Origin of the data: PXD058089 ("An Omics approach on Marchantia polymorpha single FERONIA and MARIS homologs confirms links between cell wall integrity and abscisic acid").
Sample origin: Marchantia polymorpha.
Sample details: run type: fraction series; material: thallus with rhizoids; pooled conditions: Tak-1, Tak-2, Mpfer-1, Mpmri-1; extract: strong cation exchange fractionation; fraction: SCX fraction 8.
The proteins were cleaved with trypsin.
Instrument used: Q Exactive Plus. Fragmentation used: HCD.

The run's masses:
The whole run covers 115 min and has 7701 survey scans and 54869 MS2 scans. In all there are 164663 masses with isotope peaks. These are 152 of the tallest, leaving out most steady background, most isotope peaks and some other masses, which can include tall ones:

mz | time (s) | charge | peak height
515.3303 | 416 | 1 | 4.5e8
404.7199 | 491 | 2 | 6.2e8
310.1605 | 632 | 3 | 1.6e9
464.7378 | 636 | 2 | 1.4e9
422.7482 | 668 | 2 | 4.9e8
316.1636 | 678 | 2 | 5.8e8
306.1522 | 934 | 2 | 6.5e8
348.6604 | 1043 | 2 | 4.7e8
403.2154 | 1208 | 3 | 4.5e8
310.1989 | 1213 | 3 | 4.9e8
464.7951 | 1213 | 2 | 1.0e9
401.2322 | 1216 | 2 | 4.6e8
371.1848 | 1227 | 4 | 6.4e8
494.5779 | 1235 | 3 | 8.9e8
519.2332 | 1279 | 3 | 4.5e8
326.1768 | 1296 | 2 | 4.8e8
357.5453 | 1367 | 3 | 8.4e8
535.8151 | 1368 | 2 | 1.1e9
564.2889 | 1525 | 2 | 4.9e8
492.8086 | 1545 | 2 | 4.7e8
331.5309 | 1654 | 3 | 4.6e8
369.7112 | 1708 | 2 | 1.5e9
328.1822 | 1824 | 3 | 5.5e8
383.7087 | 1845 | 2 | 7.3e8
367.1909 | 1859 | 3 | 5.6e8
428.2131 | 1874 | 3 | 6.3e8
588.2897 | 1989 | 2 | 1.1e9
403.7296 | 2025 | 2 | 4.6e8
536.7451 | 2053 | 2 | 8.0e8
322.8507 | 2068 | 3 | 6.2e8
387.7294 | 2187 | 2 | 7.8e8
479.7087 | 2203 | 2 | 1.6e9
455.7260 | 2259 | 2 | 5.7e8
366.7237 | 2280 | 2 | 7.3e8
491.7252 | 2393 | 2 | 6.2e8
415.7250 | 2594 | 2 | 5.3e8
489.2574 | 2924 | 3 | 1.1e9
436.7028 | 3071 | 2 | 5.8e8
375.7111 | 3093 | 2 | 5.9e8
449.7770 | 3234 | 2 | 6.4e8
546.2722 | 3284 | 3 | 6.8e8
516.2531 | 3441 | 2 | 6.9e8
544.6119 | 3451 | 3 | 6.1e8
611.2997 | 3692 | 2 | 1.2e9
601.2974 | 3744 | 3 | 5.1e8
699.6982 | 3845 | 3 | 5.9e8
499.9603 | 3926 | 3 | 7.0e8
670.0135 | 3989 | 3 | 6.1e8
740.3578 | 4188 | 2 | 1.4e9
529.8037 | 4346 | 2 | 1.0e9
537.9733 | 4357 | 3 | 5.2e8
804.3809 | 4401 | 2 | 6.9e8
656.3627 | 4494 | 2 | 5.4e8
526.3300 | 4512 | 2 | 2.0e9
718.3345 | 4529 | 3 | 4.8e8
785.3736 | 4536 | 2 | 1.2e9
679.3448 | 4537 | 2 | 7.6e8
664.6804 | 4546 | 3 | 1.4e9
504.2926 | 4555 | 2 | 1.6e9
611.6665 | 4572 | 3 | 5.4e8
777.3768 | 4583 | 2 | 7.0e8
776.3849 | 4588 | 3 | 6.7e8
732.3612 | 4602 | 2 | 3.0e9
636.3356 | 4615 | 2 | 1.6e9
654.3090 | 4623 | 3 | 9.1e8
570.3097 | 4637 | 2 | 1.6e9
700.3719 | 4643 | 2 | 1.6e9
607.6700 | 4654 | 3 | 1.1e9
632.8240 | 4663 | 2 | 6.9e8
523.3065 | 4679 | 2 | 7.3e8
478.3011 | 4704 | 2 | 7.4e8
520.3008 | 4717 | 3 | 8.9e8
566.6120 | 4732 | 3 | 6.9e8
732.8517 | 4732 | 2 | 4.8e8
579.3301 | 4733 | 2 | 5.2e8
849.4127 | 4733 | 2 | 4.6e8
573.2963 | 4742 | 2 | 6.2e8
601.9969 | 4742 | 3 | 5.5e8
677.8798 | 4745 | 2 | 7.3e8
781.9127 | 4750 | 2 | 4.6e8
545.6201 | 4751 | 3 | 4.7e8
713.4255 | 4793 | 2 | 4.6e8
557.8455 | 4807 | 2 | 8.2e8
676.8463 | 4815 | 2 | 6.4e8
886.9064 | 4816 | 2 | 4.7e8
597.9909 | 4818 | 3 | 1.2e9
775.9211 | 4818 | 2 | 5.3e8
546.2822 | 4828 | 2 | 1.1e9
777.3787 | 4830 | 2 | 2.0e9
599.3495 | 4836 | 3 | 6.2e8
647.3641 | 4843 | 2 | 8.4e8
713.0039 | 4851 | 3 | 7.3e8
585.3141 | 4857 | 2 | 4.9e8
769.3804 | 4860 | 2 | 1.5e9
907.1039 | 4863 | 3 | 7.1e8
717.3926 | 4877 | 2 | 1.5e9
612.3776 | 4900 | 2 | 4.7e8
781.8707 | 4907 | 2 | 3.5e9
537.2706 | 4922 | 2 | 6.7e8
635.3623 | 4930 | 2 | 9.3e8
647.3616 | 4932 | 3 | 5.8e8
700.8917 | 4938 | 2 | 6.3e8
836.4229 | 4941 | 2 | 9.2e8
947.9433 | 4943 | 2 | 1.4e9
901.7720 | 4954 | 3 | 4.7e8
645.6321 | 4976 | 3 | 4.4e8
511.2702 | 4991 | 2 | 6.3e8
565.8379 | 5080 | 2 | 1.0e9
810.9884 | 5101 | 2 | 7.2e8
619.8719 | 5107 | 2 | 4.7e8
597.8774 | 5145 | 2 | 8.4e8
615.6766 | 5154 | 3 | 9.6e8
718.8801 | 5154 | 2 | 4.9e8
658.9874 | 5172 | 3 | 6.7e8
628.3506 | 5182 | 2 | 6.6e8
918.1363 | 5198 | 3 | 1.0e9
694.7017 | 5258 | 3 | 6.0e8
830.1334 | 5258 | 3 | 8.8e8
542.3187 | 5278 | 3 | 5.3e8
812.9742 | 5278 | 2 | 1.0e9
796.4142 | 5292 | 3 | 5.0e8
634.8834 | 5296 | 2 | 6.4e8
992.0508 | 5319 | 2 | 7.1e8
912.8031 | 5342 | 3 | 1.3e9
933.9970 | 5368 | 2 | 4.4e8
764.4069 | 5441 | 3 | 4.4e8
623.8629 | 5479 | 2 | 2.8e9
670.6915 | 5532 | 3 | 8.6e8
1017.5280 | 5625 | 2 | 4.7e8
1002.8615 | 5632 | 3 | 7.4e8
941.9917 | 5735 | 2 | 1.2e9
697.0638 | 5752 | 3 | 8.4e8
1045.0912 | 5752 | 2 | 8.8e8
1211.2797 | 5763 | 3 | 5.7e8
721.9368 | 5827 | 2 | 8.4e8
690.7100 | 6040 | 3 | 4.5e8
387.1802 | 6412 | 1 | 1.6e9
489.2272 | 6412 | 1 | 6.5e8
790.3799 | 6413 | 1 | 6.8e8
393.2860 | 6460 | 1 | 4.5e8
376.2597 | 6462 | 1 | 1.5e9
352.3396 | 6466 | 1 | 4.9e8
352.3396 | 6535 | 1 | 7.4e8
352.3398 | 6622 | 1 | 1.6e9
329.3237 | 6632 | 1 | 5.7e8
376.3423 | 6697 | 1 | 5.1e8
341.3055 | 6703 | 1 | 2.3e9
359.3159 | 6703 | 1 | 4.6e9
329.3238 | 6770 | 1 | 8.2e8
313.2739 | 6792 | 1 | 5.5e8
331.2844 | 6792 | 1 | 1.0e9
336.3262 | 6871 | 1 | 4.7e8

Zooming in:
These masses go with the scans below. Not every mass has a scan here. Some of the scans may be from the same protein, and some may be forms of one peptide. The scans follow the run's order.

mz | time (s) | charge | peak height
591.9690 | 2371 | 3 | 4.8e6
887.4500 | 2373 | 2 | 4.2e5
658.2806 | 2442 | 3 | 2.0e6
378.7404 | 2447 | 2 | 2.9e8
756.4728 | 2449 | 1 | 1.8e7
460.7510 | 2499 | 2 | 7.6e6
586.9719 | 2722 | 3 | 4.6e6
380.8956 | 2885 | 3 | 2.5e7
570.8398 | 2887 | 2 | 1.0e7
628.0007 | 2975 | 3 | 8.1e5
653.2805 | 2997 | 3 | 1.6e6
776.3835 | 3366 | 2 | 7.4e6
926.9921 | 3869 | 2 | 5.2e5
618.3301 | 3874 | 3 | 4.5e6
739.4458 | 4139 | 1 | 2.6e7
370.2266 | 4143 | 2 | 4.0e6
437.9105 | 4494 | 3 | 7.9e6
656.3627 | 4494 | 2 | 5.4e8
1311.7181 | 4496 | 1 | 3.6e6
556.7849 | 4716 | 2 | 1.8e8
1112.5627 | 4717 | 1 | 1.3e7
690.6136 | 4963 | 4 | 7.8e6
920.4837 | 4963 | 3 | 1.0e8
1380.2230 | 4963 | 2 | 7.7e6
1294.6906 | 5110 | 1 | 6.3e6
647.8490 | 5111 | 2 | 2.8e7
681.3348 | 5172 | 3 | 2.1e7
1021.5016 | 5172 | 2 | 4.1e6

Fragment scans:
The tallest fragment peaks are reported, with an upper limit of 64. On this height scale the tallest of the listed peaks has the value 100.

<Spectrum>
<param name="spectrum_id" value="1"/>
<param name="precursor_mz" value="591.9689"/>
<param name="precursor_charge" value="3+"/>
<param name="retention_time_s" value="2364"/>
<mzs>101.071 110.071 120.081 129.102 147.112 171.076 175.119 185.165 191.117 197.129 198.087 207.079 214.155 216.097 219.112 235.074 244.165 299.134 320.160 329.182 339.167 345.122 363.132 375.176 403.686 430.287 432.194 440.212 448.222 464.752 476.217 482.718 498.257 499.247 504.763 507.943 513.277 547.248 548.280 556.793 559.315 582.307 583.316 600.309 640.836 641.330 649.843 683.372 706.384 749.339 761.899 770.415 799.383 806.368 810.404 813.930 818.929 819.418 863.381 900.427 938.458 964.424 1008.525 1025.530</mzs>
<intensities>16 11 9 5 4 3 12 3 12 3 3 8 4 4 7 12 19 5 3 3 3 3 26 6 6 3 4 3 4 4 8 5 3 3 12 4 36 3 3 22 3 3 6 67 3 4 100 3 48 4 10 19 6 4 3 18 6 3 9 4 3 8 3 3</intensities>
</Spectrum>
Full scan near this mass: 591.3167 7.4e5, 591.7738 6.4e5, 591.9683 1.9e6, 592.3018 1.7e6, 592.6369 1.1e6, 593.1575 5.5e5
Top candidate: M(ox)SQIVSSPPNTGEVRR, near certain, 99%
Fragment annotation:
* 101.071 = imm(Q)
* 171.076 = b2-CH4SO
* 175.119 = y1
* 198.087 = int. SQ-H2O
* 207.079 = a2
* 216.097 = int. SQ
* 235.074 = b2
* 299.134 = b3-CH4SO
* 329.182 = int. SQI
* 345.122 = b3-H2O
* 363.132 = b3
* 430.287 = y3
* 448.222 = a4
* 464.752 = y8++
* 476.217 = b4
* 504.763 = y9-NH3++
* 513.277 = y9++
* 548.280 = y10-NH3++
* 556.793 = y10++
* 600.309 = y11++
* 640.836 = y12-H2O++
* 641.330 = y12-NH3++
* 649.843 = y12++
* 706.384 = y13++
* 761.899 = y14-NH3++
* 770.415 = y14++
* 813.930 = y15++
* 1008.525 = y9-NH3

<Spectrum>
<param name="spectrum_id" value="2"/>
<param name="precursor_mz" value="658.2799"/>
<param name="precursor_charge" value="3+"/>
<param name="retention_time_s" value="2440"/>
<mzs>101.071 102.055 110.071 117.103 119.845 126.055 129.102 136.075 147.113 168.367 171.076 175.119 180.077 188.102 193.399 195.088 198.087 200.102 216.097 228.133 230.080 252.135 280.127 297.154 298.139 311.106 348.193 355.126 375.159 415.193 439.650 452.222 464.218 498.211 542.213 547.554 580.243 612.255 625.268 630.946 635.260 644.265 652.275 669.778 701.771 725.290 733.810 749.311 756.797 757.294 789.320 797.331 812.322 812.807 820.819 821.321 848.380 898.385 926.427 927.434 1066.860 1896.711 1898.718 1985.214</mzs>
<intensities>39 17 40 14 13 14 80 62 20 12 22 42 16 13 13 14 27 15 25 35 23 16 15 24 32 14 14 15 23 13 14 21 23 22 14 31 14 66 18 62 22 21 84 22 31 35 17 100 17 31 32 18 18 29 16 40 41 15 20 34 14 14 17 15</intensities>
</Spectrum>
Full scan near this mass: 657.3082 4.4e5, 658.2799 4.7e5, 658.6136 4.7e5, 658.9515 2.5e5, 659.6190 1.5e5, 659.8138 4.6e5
Top candidate: QSVQQDEYM(ox)VHC(cam)YNR, near certain, 99%
Fragment annotation:
* 101.071 = a1
* 102.055 = imm(E)
* 110.071 = imm(H)
* 136.075 = imm(Y)
* 175.119 = y1
* 188.102 = a2
* 198.087 = b2-H2O
* 216.097 = b2
* 228.133 = int. VQ
* 297.154 = b3-H2O
* 298.139 = b3-NH3
* 311.106 = int. YM(ox)
* 375.159 = y5++
* 452.222 = y3
* 498.211 = y7++
* 612.255 = y4
* 635.260 = y9-H2O++
* 644.265 = y9++
* 652.275 = prec-H2O+++
* 669.778 = y10-CH4SO++
* 701.771 = y10++
* 749.311 = y5
* 756.797 = y11-H2O++
* 757.294 = y11-NH3++
* 797.331 = b7-H2O
* 820.819 = y12-H2O++
* 821.321 = y12-NH3++
* 848.380 = y6

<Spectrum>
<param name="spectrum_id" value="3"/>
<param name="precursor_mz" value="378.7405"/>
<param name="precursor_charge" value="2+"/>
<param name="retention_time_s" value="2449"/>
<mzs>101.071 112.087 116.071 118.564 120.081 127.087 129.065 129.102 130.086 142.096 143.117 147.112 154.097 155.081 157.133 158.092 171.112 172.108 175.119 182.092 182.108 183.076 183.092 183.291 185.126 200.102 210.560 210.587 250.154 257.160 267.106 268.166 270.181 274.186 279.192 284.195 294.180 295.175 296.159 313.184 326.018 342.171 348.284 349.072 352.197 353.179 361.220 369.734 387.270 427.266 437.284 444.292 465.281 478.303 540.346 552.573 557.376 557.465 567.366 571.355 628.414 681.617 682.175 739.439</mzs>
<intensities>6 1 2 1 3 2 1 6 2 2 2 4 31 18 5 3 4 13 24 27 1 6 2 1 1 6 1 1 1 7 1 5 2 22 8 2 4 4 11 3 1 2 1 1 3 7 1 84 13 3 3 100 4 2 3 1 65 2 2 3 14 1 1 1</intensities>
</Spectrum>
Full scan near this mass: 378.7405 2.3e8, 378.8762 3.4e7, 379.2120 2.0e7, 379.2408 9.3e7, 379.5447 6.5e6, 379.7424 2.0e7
Top candidate: QALGLVR, near certain, 99%
Fragment annotation:
* 101.071 = a1
* 112.087 = imm(R-NH3)
* 143.117 = int. LG-CO
* 157.133 = int. AL-CO
* 158.092 = y1-NH3
* 171.112 = int. LG
* 172.108 = a2
* 175.119 = y1
* 182.092 = b2-H2O
* 183.076 = b2-NH3
* 185.126 = int. AL
* 200.102 = b2
* 257.160 = y2-NH3
* 270.181 = int. GLV
* 274.186 = y2
* 279.192 = y5++
* 284.195 = int. LGL
* 295.175 = b3-H2O
* 296.159 = b3-NH3
* 313.184 = b3
* 352.197 = b4-H2O
* 353.179 = b4-NH3
* 369.734 = prec-H2O++
* 387.270 = y3
* 427.266 = y4-NH3
* 444.292 = y4
* 465.281 = b5-H2O
* 540.346 = y5-NH3
* 557.376 = y5
* 628.414 = y6

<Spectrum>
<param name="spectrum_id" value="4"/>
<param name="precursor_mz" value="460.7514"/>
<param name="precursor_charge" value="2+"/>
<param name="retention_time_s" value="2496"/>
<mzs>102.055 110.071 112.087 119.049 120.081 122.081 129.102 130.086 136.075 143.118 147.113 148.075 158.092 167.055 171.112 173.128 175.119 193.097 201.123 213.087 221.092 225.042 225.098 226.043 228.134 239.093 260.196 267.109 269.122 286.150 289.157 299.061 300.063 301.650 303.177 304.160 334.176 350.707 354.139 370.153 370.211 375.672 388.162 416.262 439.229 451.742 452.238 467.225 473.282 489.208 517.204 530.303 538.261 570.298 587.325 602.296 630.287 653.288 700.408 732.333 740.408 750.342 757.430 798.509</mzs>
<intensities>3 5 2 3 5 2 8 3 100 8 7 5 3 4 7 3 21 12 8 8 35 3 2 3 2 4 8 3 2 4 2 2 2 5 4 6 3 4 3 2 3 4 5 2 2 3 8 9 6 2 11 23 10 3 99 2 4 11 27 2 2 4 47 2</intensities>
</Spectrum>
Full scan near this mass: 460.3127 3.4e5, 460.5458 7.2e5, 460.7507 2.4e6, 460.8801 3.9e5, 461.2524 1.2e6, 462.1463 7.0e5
Top candidate: YGLGGGIQR, near certain, 99%
Fragment annotation:
* 112.087 = imm(R-NH3)
* 136.075 = imm(Y)
* 143.118 = int. GL-CO
* 158.092 = y1-NH3
* 171.112 = int. GL
* 175.119 = y1
* 193.097 = a2
* 221.092 = b2
* 228.134 = int. GLG
* 286.150 = y2-NH3
* 303.177 = y2
* 334.176 = b3
* 350.707 = y7++
* 416.262 = y3
* 451.742 = prec-H2O++
* 452.238 = prec-NH3++
* 473.282 = y4
* 530.303 = y5
* 570.298 = y6-NH3
* 587.325 = y6
* 700.408 = y7
* 740.408 = y8-NH3
* 757.430 = y8
Probably mixed in: YSHEIPDAYER [z=3] - y2 304.160, b3 388.162, y3 467.225, b4 517.204, y4 538.261, b5 630.287, y5 653.288, y6 750.342

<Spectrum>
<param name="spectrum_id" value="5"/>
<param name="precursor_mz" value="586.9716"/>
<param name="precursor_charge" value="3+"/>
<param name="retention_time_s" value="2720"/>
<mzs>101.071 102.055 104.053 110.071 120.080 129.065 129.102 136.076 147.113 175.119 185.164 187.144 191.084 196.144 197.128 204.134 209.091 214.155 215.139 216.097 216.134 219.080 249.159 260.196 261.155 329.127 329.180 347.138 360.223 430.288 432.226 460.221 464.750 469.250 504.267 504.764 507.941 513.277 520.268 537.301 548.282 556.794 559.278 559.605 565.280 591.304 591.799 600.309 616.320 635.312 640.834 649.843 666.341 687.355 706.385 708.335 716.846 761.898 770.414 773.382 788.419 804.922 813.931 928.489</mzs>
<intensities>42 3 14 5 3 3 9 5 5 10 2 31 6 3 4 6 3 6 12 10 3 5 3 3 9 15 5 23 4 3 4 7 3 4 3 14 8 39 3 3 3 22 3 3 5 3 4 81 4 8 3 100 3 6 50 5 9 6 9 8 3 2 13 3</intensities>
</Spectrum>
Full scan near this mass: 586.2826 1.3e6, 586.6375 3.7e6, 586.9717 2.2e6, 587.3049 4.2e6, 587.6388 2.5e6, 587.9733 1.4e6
Top candidate: MSQIVSSPPNTGEVRR at M+1, near certain, 99%
Fragment annotation:
* 101.071 = imm(Q)
* 102.055 = imm(E)
* 104.053 = imm(M)
* 175.119 = y1
* 191.084 = a2
* 216.097 = int. SQ
* 219.080 = b2
* 329.127 = b3-H2O
* 329.180 = int. SQI
* 347.138 = b3
* 430.288 = y3
* 432.226 = a4
* 460.221 = b4
* 464.750 = y8++
* 504.267 = y9-H2O++
* 504.764 = y9-NH3++
* 513.277 = y9++
* 548.282 = y10-NH3++
* 556.794 = y10++
* 591.304 = y11-H2O++
* 591.799 = y11-NH3++
* 600.309 = y11++
* 640.834 = y12-H2O++
* 649.843 = y12++
* 706.385 = y13++
* 761.898 = y14-NH3++
* 770.414 = y14++
* 804.922 = y15-H2O++
* 813.931 = y15++
* 928.489 = y8

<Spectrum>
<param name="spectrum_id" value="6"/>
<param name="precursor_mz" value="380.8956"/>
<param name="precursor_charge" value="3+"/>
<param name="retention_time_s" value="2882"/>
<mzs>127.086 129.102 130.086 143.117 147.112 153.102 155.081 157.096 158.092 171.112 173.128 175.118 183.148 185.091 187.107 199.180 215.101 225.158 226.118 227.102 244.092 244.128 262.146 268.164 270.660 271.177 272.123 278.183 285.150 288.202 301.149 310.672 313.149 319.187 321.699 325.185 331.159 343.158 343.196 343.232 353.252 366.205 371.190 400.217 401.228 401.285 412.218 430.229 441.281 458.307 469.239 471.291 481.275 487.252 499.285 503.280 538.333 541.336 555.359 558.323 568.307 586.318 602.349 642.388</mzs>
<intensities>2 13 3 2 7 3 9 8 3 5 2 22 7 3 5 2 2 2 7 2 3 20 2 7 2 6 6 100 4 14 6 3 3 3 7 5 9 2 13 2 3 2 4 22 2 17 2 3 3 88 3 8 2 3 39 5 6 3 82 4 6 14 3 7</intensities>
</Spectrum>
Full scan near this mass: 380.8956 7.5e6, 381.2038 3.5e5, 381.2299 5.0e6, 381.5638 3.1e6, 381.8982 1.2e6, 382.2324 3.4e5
Top candidate: KDVGVSPGLLR, near certain, 99%
Fragment annotation:
* 127.086 = int. PG-CO
* 129.102 = int. VG-CO
* 143.117 = int. GL-CO
* 155.081 = int. PG
* 157.096 = int. VG
* 158.092 = y1-NH3
* 171.112 = int. GL
* 175.118 = y1
* 185.091 = int. SP
* 187.107 = int. VS
* 215.101 = int. DV
* 226.118 = b2-H2O
* 227.102 = b2-NH3
* 244.128 = b2
* 268.164 = int. PGL
* 271.177 = y2-NH3
* 272.123 = int. DVG
* 278.183 = y5++
* 285.150 = b6-NH3++
* 288.202 = y2
* 321.699 = y6++
* 325.185 = b3-H2O
* 343.196 = b3
* 371.190 = int. DVGV
* 400.217 = b4
* 401.285 = y3
* 441.281 = y4-NH3
* 458.307 = y4
* 471.291 = a5
* 481.275 = b5-H2O
* 499.285 = b5
* 538.333 = y5-NH3
* 555.359 = y5
* 558.323 = a6
* 568.307 = b6-H2O
* 586.318 = b6
* 642.388 = y6

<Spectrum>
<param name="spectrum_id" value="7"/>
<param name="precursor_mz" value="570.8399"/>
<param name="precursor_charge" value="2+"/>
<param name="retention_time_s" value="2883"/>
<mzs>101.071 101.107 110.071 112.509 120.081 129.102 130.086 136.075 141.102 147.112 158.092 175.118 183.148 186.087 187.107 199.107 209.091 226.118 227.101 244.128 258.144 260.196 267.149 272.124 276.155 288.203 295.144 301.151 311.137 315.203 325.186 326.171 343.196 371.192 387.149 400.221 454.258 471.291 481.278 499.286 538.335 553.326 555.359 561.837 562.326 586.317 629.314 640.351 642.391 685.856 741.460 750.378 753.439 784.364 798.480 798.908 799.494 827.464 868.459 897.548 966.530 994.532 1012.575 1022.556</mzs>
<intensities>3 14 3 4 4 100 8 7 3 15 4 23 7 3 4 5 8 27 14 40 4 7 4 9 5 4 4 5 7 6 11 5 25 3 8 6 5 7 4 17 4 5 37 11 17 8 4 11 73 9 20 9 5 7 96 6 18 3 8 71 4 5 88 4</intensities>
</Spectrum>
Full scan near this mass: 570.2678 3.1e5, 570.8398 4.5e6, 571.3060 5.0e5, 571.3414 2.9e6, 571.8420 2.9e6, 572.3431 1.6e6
The same neutral mass as scan 6, in a different charge state and at about the same time. Shared peaks include scan 6's b3, b4, b5, b6, y1, y2, y5 and y6.
Top candidate: KDVGVSPGLLR, near certain, 99%
Fragment annotation:
* 101.107 = a1
* 158.092 = y1-NH3
* 175.118 = y1
* 187.107 = int. VS
* 226.118 = b2-H2O
* 227.101 = b2-NH3
* 244.128 = b2
* 272.124 = int. DVG
* 288.203 = y2
* 315.203 = a3
* 325.186 = b3-H2O
* 326.171 = b3-NH3
* 343.196 = b3
* 371.192 = int. DVGV
* 400.221 = b4
* 471.291 = a5
* 481.278 = b5-H2O
* 499.286 = b5
* 538.335 = y5-NH3
* 555.359 = y5
* 561.837 = prec-H2O++
* 562.326 = prec-NH3++
* 586.317 = b6
* 642.391 = y6
* 741.460 = y7
* 798.480 = y8
* 897.548 = y9
* 1012.575 = y10

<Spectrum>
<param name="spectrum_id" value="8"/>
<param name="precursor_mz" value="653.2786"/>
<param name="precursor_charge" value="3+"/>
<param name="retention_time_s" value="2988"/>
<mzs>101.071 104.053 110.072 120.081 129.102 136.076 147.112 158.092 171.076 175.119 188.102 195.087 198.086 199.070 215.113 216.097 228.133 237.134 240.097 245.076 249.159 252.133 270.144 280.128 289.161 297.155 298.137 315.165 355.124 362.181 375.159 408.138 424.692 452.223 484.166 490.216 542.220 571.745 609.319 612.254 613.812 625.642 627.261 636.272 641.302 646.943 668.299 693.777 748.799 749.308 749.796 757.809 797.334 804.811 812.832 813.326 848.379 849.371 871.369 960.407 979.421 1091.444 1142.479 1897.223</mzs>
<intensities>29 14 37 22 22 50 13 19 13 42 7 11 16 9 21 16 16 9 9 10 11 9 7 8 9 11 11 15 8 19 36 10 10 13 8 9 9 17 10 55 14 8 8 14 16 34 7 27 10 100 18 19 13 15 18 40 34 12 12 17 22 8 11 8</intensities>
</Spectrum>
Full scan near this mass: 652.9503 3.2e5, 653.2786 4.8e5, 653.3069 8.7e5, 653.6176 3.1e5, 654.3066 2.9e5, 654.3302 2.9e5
Top candidate: QSVQQDEYMVHC(cam)YNR at M+1, very likely, 90%
Fragment annotation:
* 101.071 = a1
* 104.053 = imm(M)
* 110.072 = imm(H)
* 136.076 = imm(Y)
* 158.092 = y1-NH3
* 175.119 = y1
* 188.102 = a2
* 198.086 = b2-H2O
* 199.070 = b2-NH3
* 216.097 = b2
* 228.133 = int. VQ
* 237.134 = int. VH
* 245.076 = int. DE
* 289.161 = y2
* 297.155 = b3-H2O
* 298.137 = b3-NH3
* 315.165 = b3
* 375.159 = y5++
* 408.138 = int. DEY
* 424.692 = y6++
* 452.223 = y3
* 490.216 = y7++
* 571.745 = y8++
* 612.254 = y4
* 627.261 = y9-H2O++
* 636.272 = y9++
* 646.943 = prec-H2O+++
* 668.299 = b6-H2O
* 693.777 = y10++
* 748.799 = y11-H2O++
* 749.308 = y5
* 757.809 = y11++
* 797.334 = b7-H2O
* 812.832 = y12-H2O++
* 813.326 = y12-NH3++
* 848.379 = y6
* 871.369 = y13++
* 960.407 = b8-H2O
* 979.421 = y7
* 1091.444 = b9-H2O
* 1142.479 = y8

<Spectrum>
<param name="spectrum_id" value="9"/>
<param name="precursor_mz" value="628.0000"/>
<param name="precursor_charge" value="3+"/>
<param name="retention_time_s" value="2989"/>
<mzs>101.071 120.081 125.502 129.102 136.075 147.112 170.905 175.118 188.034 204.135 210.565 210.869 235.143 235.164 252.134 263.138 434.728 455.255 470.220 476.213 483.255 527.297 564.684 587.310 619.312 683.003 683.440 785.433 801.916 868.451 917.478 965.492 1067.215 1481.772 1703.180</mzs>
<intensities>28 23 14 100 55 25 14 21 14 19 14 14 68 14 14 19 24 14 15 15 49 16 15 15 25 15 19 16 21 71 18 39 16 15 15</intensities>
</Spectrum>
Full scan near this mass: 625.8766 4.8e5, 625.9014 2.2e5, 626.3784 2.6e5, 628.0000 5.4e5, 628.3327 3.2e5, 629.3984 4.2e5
Top candidate: YVQKPGPFPPGQGPVEGK, very likely, 90%
Fragment annotation:
* 101.071 = imm(Q)
* 120.081 = imm(F)
* 129.102 = y1-H2O
* 136.075 = imm(Y)
* 147.112 = y1
* 204.135 = y2
* 235.143 = a2
* 252.134 = int. PGP
* 263.138 = b2
* 434.728 = y9++
* 483.255 = y10++
* 801.916 = y16-NH3++
* 868.451 = y9
* 917.478 = b8
* 965.492 = y10

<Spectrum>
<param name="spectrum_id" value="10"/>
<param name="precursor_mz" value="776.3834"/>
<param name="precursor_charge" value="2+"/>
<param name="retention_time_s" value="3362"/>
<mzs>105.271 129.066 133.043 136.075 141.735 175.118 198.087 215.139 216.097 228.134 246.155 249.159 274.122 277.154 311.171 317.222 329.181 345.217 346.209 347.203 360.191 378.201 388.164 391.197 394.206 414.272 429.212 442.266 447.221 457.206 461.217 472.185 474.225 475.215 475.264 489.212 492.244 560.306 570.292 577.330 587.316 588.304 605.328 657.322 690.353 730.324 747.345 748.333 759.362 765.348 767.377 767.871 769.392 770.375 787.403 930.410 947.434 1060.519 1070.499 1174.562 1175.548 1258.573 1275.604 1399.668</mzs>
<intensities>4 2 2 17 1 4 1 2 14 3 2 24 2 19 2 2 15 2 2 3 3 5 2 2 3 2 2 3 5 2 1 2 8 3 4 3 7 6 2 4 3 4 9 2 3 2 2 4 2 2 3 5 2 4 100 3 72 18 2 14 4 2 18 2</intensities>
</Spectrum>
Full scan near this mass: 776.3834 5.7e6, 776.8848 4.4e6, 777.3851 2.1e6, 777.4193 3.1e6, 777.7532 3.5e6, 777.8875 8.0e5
Top candidate: YLTNLC(cam)PTNGATAR, near certain, 99%
Fragment annotation:
* 129.066 = int. GA
* 133.043 = imm(C(cam))
* 136.075 = imm(Y)
* 175.118 = y1
* 198.087 = int. TN-H2O
* 215.139 = int. LT
* 216.097 = int. TN
* 228.134 = int. NL
* 246.155 = y2
* 249.159 = a2
* 274.122 = int. LC(cam)
* 277.154 = b2
* 311.171 = int. LTN-H2O
* 329.181 = int. LTN
* 347.203 = y3
* 360.191 = b3-H2O
* 378.201 = b3
* 388.164 = int. NLC(cam)
* 394.206 = y8++
* 442.266 = int. LTNL
* 474.225 = y9++
* 475.215 = b4-NH3
* 475.264 = y5
* 489.212 = int. TNLC(cam)
* 492.244 = b4
* 577.330 = a5
* 587.316 = b5-H2O
* 588.304 = b5-NH3
* 605.328 = b5
* 690.353 = y7
* 747.345 = b6-H2O
* 748.333 = b6-NH3
* 767.377 = prec-H2O++
* 767.871 = prec-NH3++
* 769.392 = y8-H2O
* 770.375 = y8-NH3
* 787.403 = y8
* 930.410 = y9-NH3
* 947.434 = y9
* 1060.519 = y10
* 1174.562 = y11
* 1258.573 = y12-NH3
* 1275.604 = y12

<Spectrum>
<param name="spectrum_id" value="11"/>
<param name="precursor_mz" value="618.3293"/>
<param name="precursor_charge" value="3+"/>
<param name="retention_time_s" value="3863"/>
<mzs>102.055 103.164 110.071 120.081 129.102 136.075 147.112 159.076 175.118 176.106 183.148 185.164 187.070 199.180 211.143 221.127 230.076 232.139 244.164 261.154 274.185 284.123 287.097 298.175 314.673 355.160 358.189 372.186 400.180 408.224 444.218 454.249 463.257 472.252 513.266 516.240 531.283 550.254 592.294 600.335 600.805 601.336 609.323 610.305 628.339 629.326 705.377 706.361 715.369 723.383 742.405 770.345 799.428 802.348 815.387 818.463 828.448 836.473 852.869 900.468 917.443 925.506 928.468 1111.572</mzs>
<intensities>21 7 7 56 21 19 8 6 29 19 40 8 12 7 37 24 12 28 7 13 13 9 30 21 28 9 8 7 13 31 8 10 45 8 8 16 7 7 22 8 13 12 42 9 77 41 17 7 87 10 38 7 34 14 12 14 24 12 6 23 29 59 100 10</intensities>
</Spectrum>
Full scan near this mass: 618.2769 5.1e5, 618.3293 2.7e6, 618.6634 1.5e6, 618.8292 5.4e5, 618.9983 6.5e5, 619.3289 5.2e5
Top candidate: TREEIIGEPLSPQEVR, near certain, 99%
Fragment annotation:
* 102.055 = imm(E)
* 159.076 = int. GE-CO
* 175.118 = y1
* 183.148 = int. PL-CO
* 187.070 = int. GE
* 211.143 = int. PL
* 274.185 = y2
* 284.123 = int. GEP
* 298.175 = int. PLS
* 314.673 = y5++
* 355.160 = int. PQE
* 358.189 = y6++
* 454.249 = y8-H2O++
* 463.257 = y8++
* 513.266 = b9++
* 516.240 = b4
* 531.283 = y4
* 628.339 = y5
* 629.326 = b5
* 715.369 = y6
* 742.405 = b6
* 799.428 = b7
* 828.448 = y7
* 925.506 = y8
* 928.468 = b8
* 1111.572 = y10

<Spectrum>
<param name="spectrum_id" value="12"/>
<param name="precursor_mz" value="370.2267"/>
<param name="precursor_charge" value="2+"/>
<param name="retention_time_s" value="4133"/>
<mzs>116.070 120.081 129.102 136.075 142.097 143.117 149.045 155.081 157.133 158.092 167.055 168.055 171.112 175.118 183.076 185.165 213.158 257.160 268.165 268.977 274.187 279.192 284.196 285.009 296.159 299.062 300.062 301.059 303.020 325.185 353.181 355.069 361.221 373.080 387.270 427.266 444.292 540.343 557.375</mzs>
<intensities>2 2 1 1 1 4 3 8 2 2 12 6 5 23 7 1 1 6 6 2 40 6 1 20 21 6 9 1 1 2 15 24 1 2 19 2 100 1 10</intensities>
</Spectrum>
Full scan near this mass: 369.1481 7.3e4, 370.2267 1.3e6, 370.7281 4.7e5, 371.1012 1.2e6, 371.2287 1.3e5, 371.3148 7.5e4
Compared with scan 3, this peptide measures about 17.03 Da lighter. The peaks in common include scan 3's y1, y2, y3, y4, y5 and y5++. Shifted by that mass: scan 3's b2 to 183.076, b3 to 296.159.
Top candidate: (pyro)-QALGLVR, near certain, 99%
Fragment annotation:
* 143.117 = int. LG-CO
* 155.081 = a2
* 158.092 = y1-NH3
* 171.112 = int. LG
* 175.118 = y1
* 183.076 = b2
* 185.165 = int. LV-CO
* 213.158 = int. LV
* 257.160 = y2-NH3
* 268.165 = a3
* 274.187 = y2
* 279.192 = y5++
* 284.196 = int. LGL
* 296.159 = b3
* 325.185 = a4
* 353.181 = b4
* 361.221 = prec-H2O++
* 387.270 = y3
* 427.266 = y4-NH3
* 444.292 = y4
* 557.375 = y5

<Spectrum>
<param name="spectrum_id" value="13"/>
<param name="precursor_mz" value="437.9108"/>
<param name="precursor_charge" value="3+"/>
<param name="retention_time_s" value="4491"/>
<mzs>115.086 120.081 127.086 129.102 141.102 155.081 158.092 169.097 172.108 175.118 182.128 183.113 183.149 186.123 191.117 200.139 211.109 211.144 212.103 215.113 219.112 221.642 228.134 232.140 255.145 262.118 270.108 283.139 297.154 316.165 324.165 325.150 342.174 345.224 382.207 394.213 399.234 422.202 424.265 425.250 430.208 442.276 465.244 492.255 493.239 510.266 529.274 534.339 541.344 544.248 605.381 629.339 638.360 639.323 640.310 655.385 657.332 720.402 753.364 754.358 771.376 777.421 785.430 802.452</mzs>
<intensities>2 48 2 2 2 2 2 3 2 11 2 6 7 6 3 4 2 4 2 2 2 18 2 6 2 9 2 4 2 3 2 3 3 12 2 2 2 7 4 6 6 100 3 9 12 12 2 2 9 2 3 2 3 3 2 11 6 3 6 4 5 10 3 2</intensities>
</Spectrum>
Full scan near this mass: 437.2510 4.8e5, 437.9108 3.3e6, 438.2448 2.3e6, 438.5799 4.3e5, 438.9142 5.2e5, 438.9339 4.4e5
Top candidate: QVGGPAFNVPLGR, near certain, 99%
Fragment annotation:
* 120.081 = imm(F)
* 127.086 = int. GP-CO
* 141.102 = int. PA-CO
* 155.081 = int. GP
* 158.092 = y1-NH3
* 169.097 = int. PA
* 175.118 = y1
* 183.149 = int. PL-CO
* 191.117 = int. AF-CO
* 200.139 = a2
* 211.109 = b2-NH3
* 211.144 = int. PL
* 212.103 = int. GGP
* 215.113 = y2-NH3
* 219.112 = int. AF
* 221.642 = y4++
* 228.134 = b2
* 232.140 = y2
* 262.118 = int. FN
* 283.139 = int. GGPA
* 316.165 = int. PAF
* 324.165 = b4-H2O
* 325.150 = b4-NH3
* 342.174 = b4
* 345.224 = y3
* 422.202 = b5-NH3
* 424.265 = y4-H2O
* 425.250 = y4-NH3
* 430.208 = int. PAFN
* 442.276 = y4
* 492.255 = b6-H2O
* 493.239 = b6-NH3
* 510.266 = b6
* 529.274 = int. PAFNV
* 541.344 = y5
* 629.339 = a7
* 638.360 = y6-NH3
* 639.323 = b7-H2O
* 640.310 = b7-NH3
* 655.385 = y6
* 657.332 = b7
* 753.364 = b8-H2O
* 771.376 = b8
* 785.430 = y7-NH3
* 802.452 = y7

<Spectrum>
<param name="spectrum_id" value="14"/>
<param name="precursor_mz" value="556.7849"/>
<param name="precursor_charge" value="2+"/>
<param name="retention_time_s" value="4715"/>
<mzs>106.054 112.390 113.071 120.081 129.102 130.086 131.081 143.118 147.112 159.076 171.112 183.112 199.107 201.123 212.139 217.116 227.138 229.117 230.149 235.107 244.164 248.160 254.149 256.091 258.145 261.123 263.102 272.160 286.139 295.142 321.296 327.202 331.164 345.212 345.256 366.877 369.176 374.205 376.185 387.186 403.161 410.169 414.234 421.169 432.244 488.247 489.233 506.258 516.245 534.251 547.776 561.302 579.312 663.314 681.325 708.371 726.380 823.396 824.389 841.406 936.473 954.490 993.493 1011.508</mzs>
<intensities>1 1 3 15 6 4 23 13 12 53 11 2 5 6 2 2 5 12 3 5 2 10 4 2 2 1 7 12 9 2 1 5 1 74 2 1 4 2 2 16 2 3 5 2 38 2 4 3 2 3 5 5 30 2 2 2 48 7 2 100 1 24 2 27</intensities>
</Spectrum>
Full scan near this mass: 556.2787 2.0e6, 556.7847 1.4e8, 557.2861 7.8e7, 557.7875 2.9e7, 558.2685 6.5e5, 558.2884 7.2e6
Top candidate: TGLDFFSPTK, near certain, 99%
Fragment annotation:
* 120.081 = imm(F)
* 129.102 = y1-H2O
* 130.086 = y1-NH3
* 131.081 = a2
* 143.118 = int. GL-CO
* 147.112 = y1
* 159.076 = b2
* 171.112 = int. GL
* 199.107 = int. PT
* 201.123 = int. LD-CO
* 229.117 = int. LD
* 230.149 = y2-H2O
* 235.107 = int. FS
* 244.164 = a3
* 248.160 = y2
* 254.149 = b3-H2O
* 263.102 = int. DF
* 272.160 = b3
* 286.139 = int. GLD
* 295.142 = int. FF
* 327.202 = y3-H2O
* 345.212 = y3
* 369.176 = b4-H2O
* 376.185 = int. LDF
* 387.186 = b4
* 410.169 = int. DFF
* 414.234 = y4-H2O
* 432.244 = y4
* 506.258 = y9++
* 516.245 = b5-H2O
* 534.251 = b5
* 547.776 = prec-H2O++
* 561.302 = y5-H2O
* 579.312 = y5
* 663.314 = b6-H2O
* 681.325 = b6
* 708.371 = y6-H2O
* 726.380 = y6
* 823.396 = y7-H2O
* 841.406 = y7
* 936.473 = y8-H2O
* 954.490 = y8
* 993.493 = y9-H2O
* 1011.508 = y9

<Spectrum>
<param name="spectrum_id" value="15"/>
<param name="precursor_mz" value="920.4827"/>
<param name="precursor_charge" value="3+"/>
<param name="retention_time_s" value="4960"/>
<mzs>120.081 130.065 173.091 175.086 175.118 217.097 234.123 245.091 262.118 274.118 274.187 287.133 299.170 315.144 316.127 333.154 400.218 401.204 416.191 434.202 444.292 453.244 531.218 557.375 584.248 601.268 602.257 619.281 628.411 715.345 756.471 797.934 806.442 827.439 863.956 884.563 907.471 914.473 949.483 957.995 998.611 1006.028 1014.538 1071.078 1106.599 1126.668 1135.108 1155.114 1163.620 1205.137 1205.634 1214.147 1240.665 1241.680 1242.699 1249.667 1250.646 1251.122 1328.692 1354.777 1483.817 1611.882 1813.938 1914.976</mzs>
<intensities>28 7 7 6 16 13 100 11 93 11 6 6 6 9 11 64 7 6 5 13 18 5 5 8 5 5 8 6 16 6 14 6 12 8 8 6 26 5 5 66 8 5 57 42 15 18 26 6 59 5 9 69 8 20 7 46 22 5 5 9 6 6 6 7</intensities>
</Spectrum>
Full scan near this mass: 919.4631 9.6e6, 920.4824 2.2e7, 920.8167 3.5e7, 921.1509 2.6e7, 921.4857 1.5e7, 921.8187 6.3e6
Against scan 3, this peptide measures about 2002.96 Da heavier. Recurring here: that scan's y1, y2, y4, y5 and y6.
Top candidate: NFATGGALLTSDQELDQNKQALGLVR, near certain, 99%
Fragment annotation:
* 120.081 = imm(F)
* 173.091 = int. AT
* 175.118 = y1
* 234.123 = a2
* 245.091 = b2-NH3
* 262.118 = b2
* 274.187 = y2
* 287.133 = int. ATGG
* 299.170 = int. GGAL
* 315.144 = b3-H2O
* 316.127 = b3-NH3
* 333.154 = b3
* 416.191 = b4-H2O
* 434.202 = b4
* 444.292 = y4
* 531.218 = b6-NH3
* 557.375 = y5
* 601.268 = b7-H2O
* 602.257 = b7-NH3
* 619.281 = b7
* 628.411 = y6
* 715.345 = b8-NH3
* 756.471 = y7
* 797.934 = y14-NH3++
* 806.442 = y14++
* 827.439 = b9-H2O
* 863.956 = y15++
* 884.563 = y8
* 907.471 = y16++
* 914.473 = prec-H2O+++
* 949.483 = y17-NH3++
* 957.995 = y17++
* 998.611 = y9
* 1006.028 = y18-NH3++
* 1014.538 = y18++
* 1071.078 = y19++
* 1106.599 = y20++
* 1126.668 = y10
* 1135.108 = y21++
* 1155.114 = y22-NH3++
* 1163.620 = y22++
* 1205.137 = y23-H2O++
* 1205.634 = y23-NH3++
* 1214.147 = y23++
* 1240.665 = y24-H2O++
* 1249.667 = y24++
* 1354.777 = y12
* 1483.817 = y13
* 1611.882 = y14
* 1813.938 = y16
* 1914.976 = y17

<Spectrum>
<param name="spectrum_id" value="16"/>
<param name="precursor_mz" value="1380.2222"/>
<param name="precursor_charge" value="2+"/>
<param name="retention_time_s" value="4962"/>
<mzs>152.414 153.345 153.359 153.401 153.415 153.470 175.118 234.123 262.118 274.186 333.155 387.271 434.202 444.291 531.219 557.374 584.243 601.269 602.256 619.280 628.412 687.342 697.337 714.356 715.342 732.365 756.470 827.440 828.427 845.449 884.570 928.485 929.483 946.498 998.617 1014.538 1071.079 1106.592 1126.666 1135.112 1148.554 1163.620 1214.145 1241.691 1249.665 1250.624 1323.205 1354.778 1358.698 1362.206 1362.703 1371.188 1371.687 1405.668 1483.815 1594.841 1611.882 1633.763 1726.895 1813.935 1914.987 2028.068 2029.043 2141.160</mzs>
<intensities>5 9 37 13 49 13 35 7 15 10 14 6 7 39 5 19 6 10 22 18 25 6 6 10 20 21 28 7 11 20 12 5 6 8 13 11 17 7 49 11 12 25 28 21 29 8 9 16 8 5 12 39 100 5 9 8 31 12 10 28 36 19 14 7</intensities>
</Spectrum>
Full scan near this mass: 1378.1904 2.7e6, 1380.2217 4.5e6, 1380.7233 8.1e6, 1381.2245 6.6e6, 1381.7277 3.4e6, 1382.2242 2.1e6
The same neutral mass as scan 15, at another charge and at about the same time. Shared peaks include that scan's y17, y18++, y19++, y20++, y21++, y22++, y23++ and y24++.
Top candidate: NFATGGALLTSDQELDQNKQALGLVR, near certain, 99%
Fragment annotation:
* 175.118 = y1
* 234.123 = a2
* 262.118 = b2
* 274.186 = y2
* 333.155 = b3
* 387.271 = y3
* 434.202 = b4
* 444.291 = y4
* 531.219 = b6-NH3
* 557.374 = y5
* 601.269 = b7-H2O
* 602.256 = b7-NH3
* 619.280 = b7
* 628.412 = y6
* 714.356 = b8-H2O
* 715.342 = b8-NH3
* 732.365 = b8
* 756.470 = y7
* 827.440 = b9-H2O
* 828.427 = b9-NH3
* 845.449 = b9
* 884.570 = y8
* 928.485 = b10-H2O
* 946.498 = b10
* 1014.538 = y18++
* 1071.079 = y19++
* 1106.592 = y20++
* 1126.666 = y10
* 1135.112 = y21++
* 1148.554 = b12
* 1163.620 = y22++
* 1214.145 = y23++
* 1241.691 = y11
* 1249.665 = y24++
* 1323.205 = y25++
* 1354.778 = y12
* 1405.668 = b14
* 1483.815 = y13
* 1594.841 = y14-NH3
* 1611.882 = y14
* 1633.763 = b16
* 1726.895 = y15
* 1813.935 = y16
* 1914.987 = y17
* 2028.068 = y18
* 2141.160 = y19

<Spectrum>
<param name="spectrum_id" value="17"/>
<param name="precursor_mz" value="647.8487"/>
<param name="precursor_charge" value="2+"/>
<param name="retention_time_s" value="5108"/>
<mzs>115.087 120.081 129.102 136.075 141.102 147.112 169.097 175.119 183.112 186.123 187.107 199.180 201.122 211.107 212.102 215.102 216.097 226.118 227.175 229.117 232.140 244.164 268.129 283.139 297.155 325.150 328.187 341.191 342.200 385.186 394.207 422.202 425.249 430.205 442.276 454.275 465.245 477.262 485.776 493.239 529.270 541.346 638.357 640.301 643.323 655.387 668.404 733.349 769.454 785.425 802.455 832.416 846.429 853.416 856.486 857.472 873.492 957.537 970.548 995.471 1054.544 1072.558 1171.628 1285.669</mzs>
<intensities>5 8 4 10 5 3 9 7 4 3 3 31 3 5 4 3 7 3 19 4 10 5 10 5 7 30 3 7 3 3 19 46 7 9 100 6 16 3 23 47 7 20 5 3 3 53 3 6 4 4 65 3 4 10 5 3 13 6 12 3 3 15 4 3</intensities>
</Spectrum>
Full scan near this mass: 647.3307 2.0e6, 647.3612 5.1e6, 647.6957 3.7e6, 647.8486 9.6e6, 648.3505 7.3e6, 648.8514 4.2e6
Compared with scan 13, this peptide measures about 17.03 Da lighter. Recurring here: scan 13's y1, y2, y4, y5, y6 and y7. Shifted by that mass: that scan's b2 to 211.107, b4 to 325.150, b6 to 493.239, b7 to 640.301.
Top candidate: (pyro)-QVGGPAFNVPLGR, near certain, 99%
Fragment annotation:
* 120.081 = imm(F)
* 141.102 = int. PA-CO
* 169.097 = int. PA
* 175.119 = y1
* 183.112 = a2
* 211.107 = b2
* 212.102 = int. GGP
* 226.118 = int. GPA
* 232.140 = y2
* 268.129 = b3
* 283.139 = int. GGPA
* 297.155 = a4
* 325.150 = b4
* 394.207 = a5
* 422.202 = b5
* 425.249 = y4-NH3
* 430.205 = int. PAFN
* 442.276 = y4
* 465.245 = a6
* 477.262 = y9-NH3++
* 485.776 = y9++
* 493.239 = b6
* 541.346 = y5
* 638.357 = y6-NH3
* 640.301 = b7
* 655.387 = y6
* 785.425 = y7-NH3
* 802.455 = y7
* 853.416 = b9
* 873.492 = y8
* 970.548 = y9
Probably mixed in: ILIDVTNVDTSTTILGHK [z=3] - y1 147.112, b2 227.175, y3 341.191, y4 454.275, y6 668.404, y7 769.454, y8 856.486, y9 957.537, y10 1072.558, y11 1171.628, y12 1285.669

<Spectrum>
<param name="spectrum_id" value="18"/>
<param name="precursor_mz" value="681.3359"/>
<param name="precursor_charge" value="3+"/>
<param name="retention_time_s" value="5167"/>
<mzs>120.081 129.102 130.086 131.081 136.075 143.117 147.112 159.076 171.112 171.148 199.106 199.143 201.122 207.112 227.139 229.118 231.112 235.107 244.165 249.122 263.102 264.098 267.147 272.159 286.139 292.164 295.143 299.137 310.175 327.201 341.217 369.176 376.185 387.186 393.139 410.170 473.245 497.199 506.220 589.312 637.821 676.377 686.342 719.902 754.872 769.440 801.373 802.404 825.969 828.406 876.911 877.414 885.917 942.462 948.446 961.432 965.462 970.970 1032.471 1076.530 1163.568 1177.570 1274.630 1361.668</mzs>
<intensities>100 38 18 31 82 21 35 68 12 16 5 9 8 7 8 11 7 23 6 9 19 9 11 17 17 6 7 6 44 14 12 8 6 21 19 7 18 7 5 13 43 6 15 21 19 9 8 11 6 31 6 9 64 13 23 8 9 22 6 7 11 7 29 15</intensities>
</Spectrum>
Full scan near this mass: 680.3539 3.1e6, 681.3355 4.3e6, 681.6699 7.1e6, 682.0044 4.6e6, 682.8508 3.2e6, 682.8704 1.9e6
Relative to scan 14, this peptide measures about 929.43 Da heavier. Shared peaks include scan 14's b2, b3, b4 and y1. Shifted by that mass, divided by the ion's charge: that scan's y3 to 1274.630 (y10 here), y4 to 1361.668 (y11 here), y9++ to 970.970 (y16++ here).
Top candidate: TGLDFFSPTKFDNVYYK, near certain, 99%
Fragment annotation:
* 120.081 = imm(F)
* 129.102 = y1-H2O
* 130.086 = y1-NH3
* 131.081 = a2
* 136.075 = imm(Y)
* 143.117 = int. GL-CO
* 147.112 = y1
* 159.076 = b2
* 171.112 = int. GL
* 199.106 = int. PT
* 201.122 = int. LD-CO
* 207.112 = int. FS-CO
* 229.118 = int. LD
* 235.107 = int. FS
* 244.165 = a3
* 263.102 = int. DF
* 267.147 = int. FF-CO
* 272.159 = b3
* 286.139 = int. GLD
* 292.164 = y2-H2O
* 295.143 = int. FF
* 310.175 = y2
* 327.201 = int. PTK
* 369.176 = b4-H2O
* 376.185 = int. LDF
* 387.186 = b4
* 410.170 = int. DFF
* 497.199 = int. DFFS
* 637.821 = y10++
* 686.342 = y5
* 754.872 = y12++
* 801.373 = y6
* 828.406 = y13++
* 876.911 = y14-H2O++
* 877.414 = y14-H2O++ isotope
* 885.917 = y14++
* 942.462 = y15++
* 948.446 = y7
* 970.970 = y16++
* 1076.530 = y8
* 1274.630 = y10
* 1361.668 = y11

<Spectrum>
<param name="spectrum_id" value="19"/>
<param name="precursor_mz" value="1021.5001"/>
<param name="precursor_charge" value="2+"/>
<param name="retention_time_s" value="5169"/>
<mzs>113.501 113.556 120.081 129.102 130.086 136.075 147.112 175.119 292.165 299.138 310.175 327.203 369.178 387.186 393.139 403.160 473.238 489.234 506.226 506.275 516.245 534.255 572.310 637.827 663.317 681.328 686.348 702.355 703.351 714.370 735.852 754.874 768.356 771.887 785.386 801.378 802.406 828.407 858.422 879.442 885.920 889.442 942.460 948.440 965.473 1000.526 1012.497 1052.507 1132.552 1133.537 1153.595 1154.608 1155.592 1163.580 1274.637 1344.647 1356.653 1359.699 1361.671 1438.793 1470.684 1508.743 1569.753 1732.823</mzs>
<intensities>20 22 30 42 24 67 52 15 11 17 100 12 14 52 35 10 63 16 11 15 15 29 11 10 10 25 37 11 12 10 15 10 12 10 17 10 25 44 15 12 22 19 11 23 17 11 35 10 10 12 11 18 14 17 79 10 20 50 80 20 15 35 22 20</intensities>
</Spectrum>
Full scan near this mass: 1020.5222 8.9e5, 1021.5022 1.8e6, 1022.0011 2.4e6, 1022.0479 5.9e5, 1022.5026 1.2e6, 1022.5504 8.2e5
The same neutral mass as scan 18, at another charge and at about the same time. Recurring here: scan 18's y7, y10, y10++, y11, y12++, y13++, y14++ and y15++.
Top candidate: TGLDFFSPTKFDNVYYK, near certain, 99%
Fragment annotation:
* 120.081 = imm(F)
* 129.102 = y1-H2O
* 130.086 = y1-NH3
* 136.075 = imm(Y)
* 147.112 = y1
* 292.165 = y2-H2O
* 310.175 = y2
* 327.203 = int. PTK
* 369.178 = b4-H2O
* 387.186 = b4
* 473.238 = y3
* 516.245 = b5-H2O
* 534.255 = b5
* 572.310 = y4
* 637.827 = y10++
* 663.317 = b6-H2O
* 681.328 = b6
* 686.348 = y5
* 735.852 = b13++
* 754.874 = y12++
* 768.356 = b7
* 785.386 = b14++
* 801.378 = y6
* 828.407 = y13++
* 885.920 = y14++
* 942.460 = y15++
* 948.440 = y7
* 1012.497 = prec-H2O++
* 1274.637 = y10
* 1344.647 = y11-NH3
* 1356.653 = b12
* 1361.671 = y11
* 1470.684 = b13
* 1508.743 = y12
* 1569.753 = b14
* 1732.823 = b15

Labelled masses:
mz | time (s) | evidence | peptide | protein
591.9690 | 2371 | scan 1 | M(ox)SQIVSSPPNTGEVRR | peroxidase (A0A176VIS0)
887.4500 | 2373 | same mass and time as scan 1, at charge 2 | M(ox)SQIVSSPPNTGEVRR | peroxidase (A0A176VIS0)
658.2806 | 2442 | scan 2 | QSVQQDEYM(ox)VHC(cam)YNR | Longin domain-containing protein (A0A176WEI0)
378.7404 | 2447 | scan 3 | QALGLVR | peroxidase (A0A176VIS0)
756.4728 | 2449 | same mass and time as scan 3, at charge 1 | QALGLVR | peroxidase (A0A176VIS0)
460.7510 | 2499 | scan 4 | YGLGGGIQR | Thylakoid membrane protein slr0575 (A0A176VJD3)
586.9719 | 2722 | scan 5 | MSQIVSSPPNTGEVRR at M+1 | peroxidase (A0A176VIS0)
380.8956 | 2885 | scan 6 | KDVGVSPGLLR | peroxidase (A0A176VIS0)
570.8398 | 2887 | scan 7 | KDVGVSPGLLR | peroxidase (A0A176VIS0)
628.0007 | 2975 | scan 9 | YVQKPGPFPPGQGPVEGK | CRM domain-containing protein (A0A176WH21)
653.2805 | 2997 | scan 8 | QSVQQDEYMVHC(cam)YNR at M+1 | Longin domain-containing protein (A0A176WEI0)
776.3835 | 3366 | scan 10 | YLTNLC(cam)PTNGATAR | peroxidase (A0A176VIS0)
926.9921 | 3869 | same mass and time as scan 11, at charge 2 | TREEIIGEPLSPQEVR | CRM domain-containing protein (A0A176WH21)
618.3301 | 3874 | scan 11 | TREEIIGEPLSPQEVR | CRM domain-containing protein (A0A176WH21)
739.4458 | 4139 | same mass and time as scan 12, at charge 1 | (pyro)-QALGLVR | peroxidase (A0A176VIS0)
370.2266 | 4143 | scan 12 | (pyro)-QALGLVR | peroxidase (A0A176VIS0)
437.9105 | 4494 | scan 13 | QVGGPAFNVPLGR | peroxidase (A0A176VIS0)
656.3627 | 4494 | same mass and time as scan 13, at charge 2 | QVGGPAFNVPLGR | peroxidase (A0A176VIS0)
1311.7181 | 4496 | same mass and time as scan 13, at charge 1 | QVGGPAFNVPLGR | peroxidase (A0A176VIS0)
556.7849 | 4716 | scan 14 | TGLDFFSPTK | peroxidase (A0A176VIS0)
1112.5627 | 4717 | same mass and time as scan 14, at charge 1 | TGLDFFSPTK | peroxidase (A0A176VIS0)
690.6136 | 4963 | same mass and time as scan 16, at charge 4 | NFATGGALLTSDQELDQNKQALGLVR | peroxidase (A0A176VIS0)
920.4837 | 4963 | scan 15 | NFATGGALLTSDQELDQNKQALGLVR | peroxidase (A0A176VIS0)
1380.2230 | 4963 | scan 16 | NFATGGALLTSDQELDQNKQALGLVR | peroxidase (A0A176VIS0)
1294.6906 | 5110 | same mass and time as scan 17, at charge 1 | (pyro)-QVGGPAFNVPLGR | peroxidase (A0A176VIS0)
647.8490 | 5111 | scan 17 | (pyro)-QVGGPAFNVPLGR | peroxidase (A0A176VIS0)
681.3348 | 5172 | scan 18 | TGLDFFSPTKFDNVYYK | peroxidase (A0A176VIS0)
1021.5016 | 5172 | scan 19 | TGLDFFSPTKFDNVYYK | peroxidase (A0A176VIS0)

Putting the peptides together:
- Scans 1, 3, 5, 6, 7, 10, 12, 13, 14, 15, 16, 17, 18 and 19: 8 peptides of peroxidase (AXG93_1847s1510, A0A176VIS0). These scans cover residues 166-176, 274-286, 359-415 and 435-450 of its 481 residues.
- Scans 9 and 11: 2 peptides of CRM domain-containing protein (AXG93_3017s1500, A0A176WH21). These scans cover residues 290-323 of its 650 residues.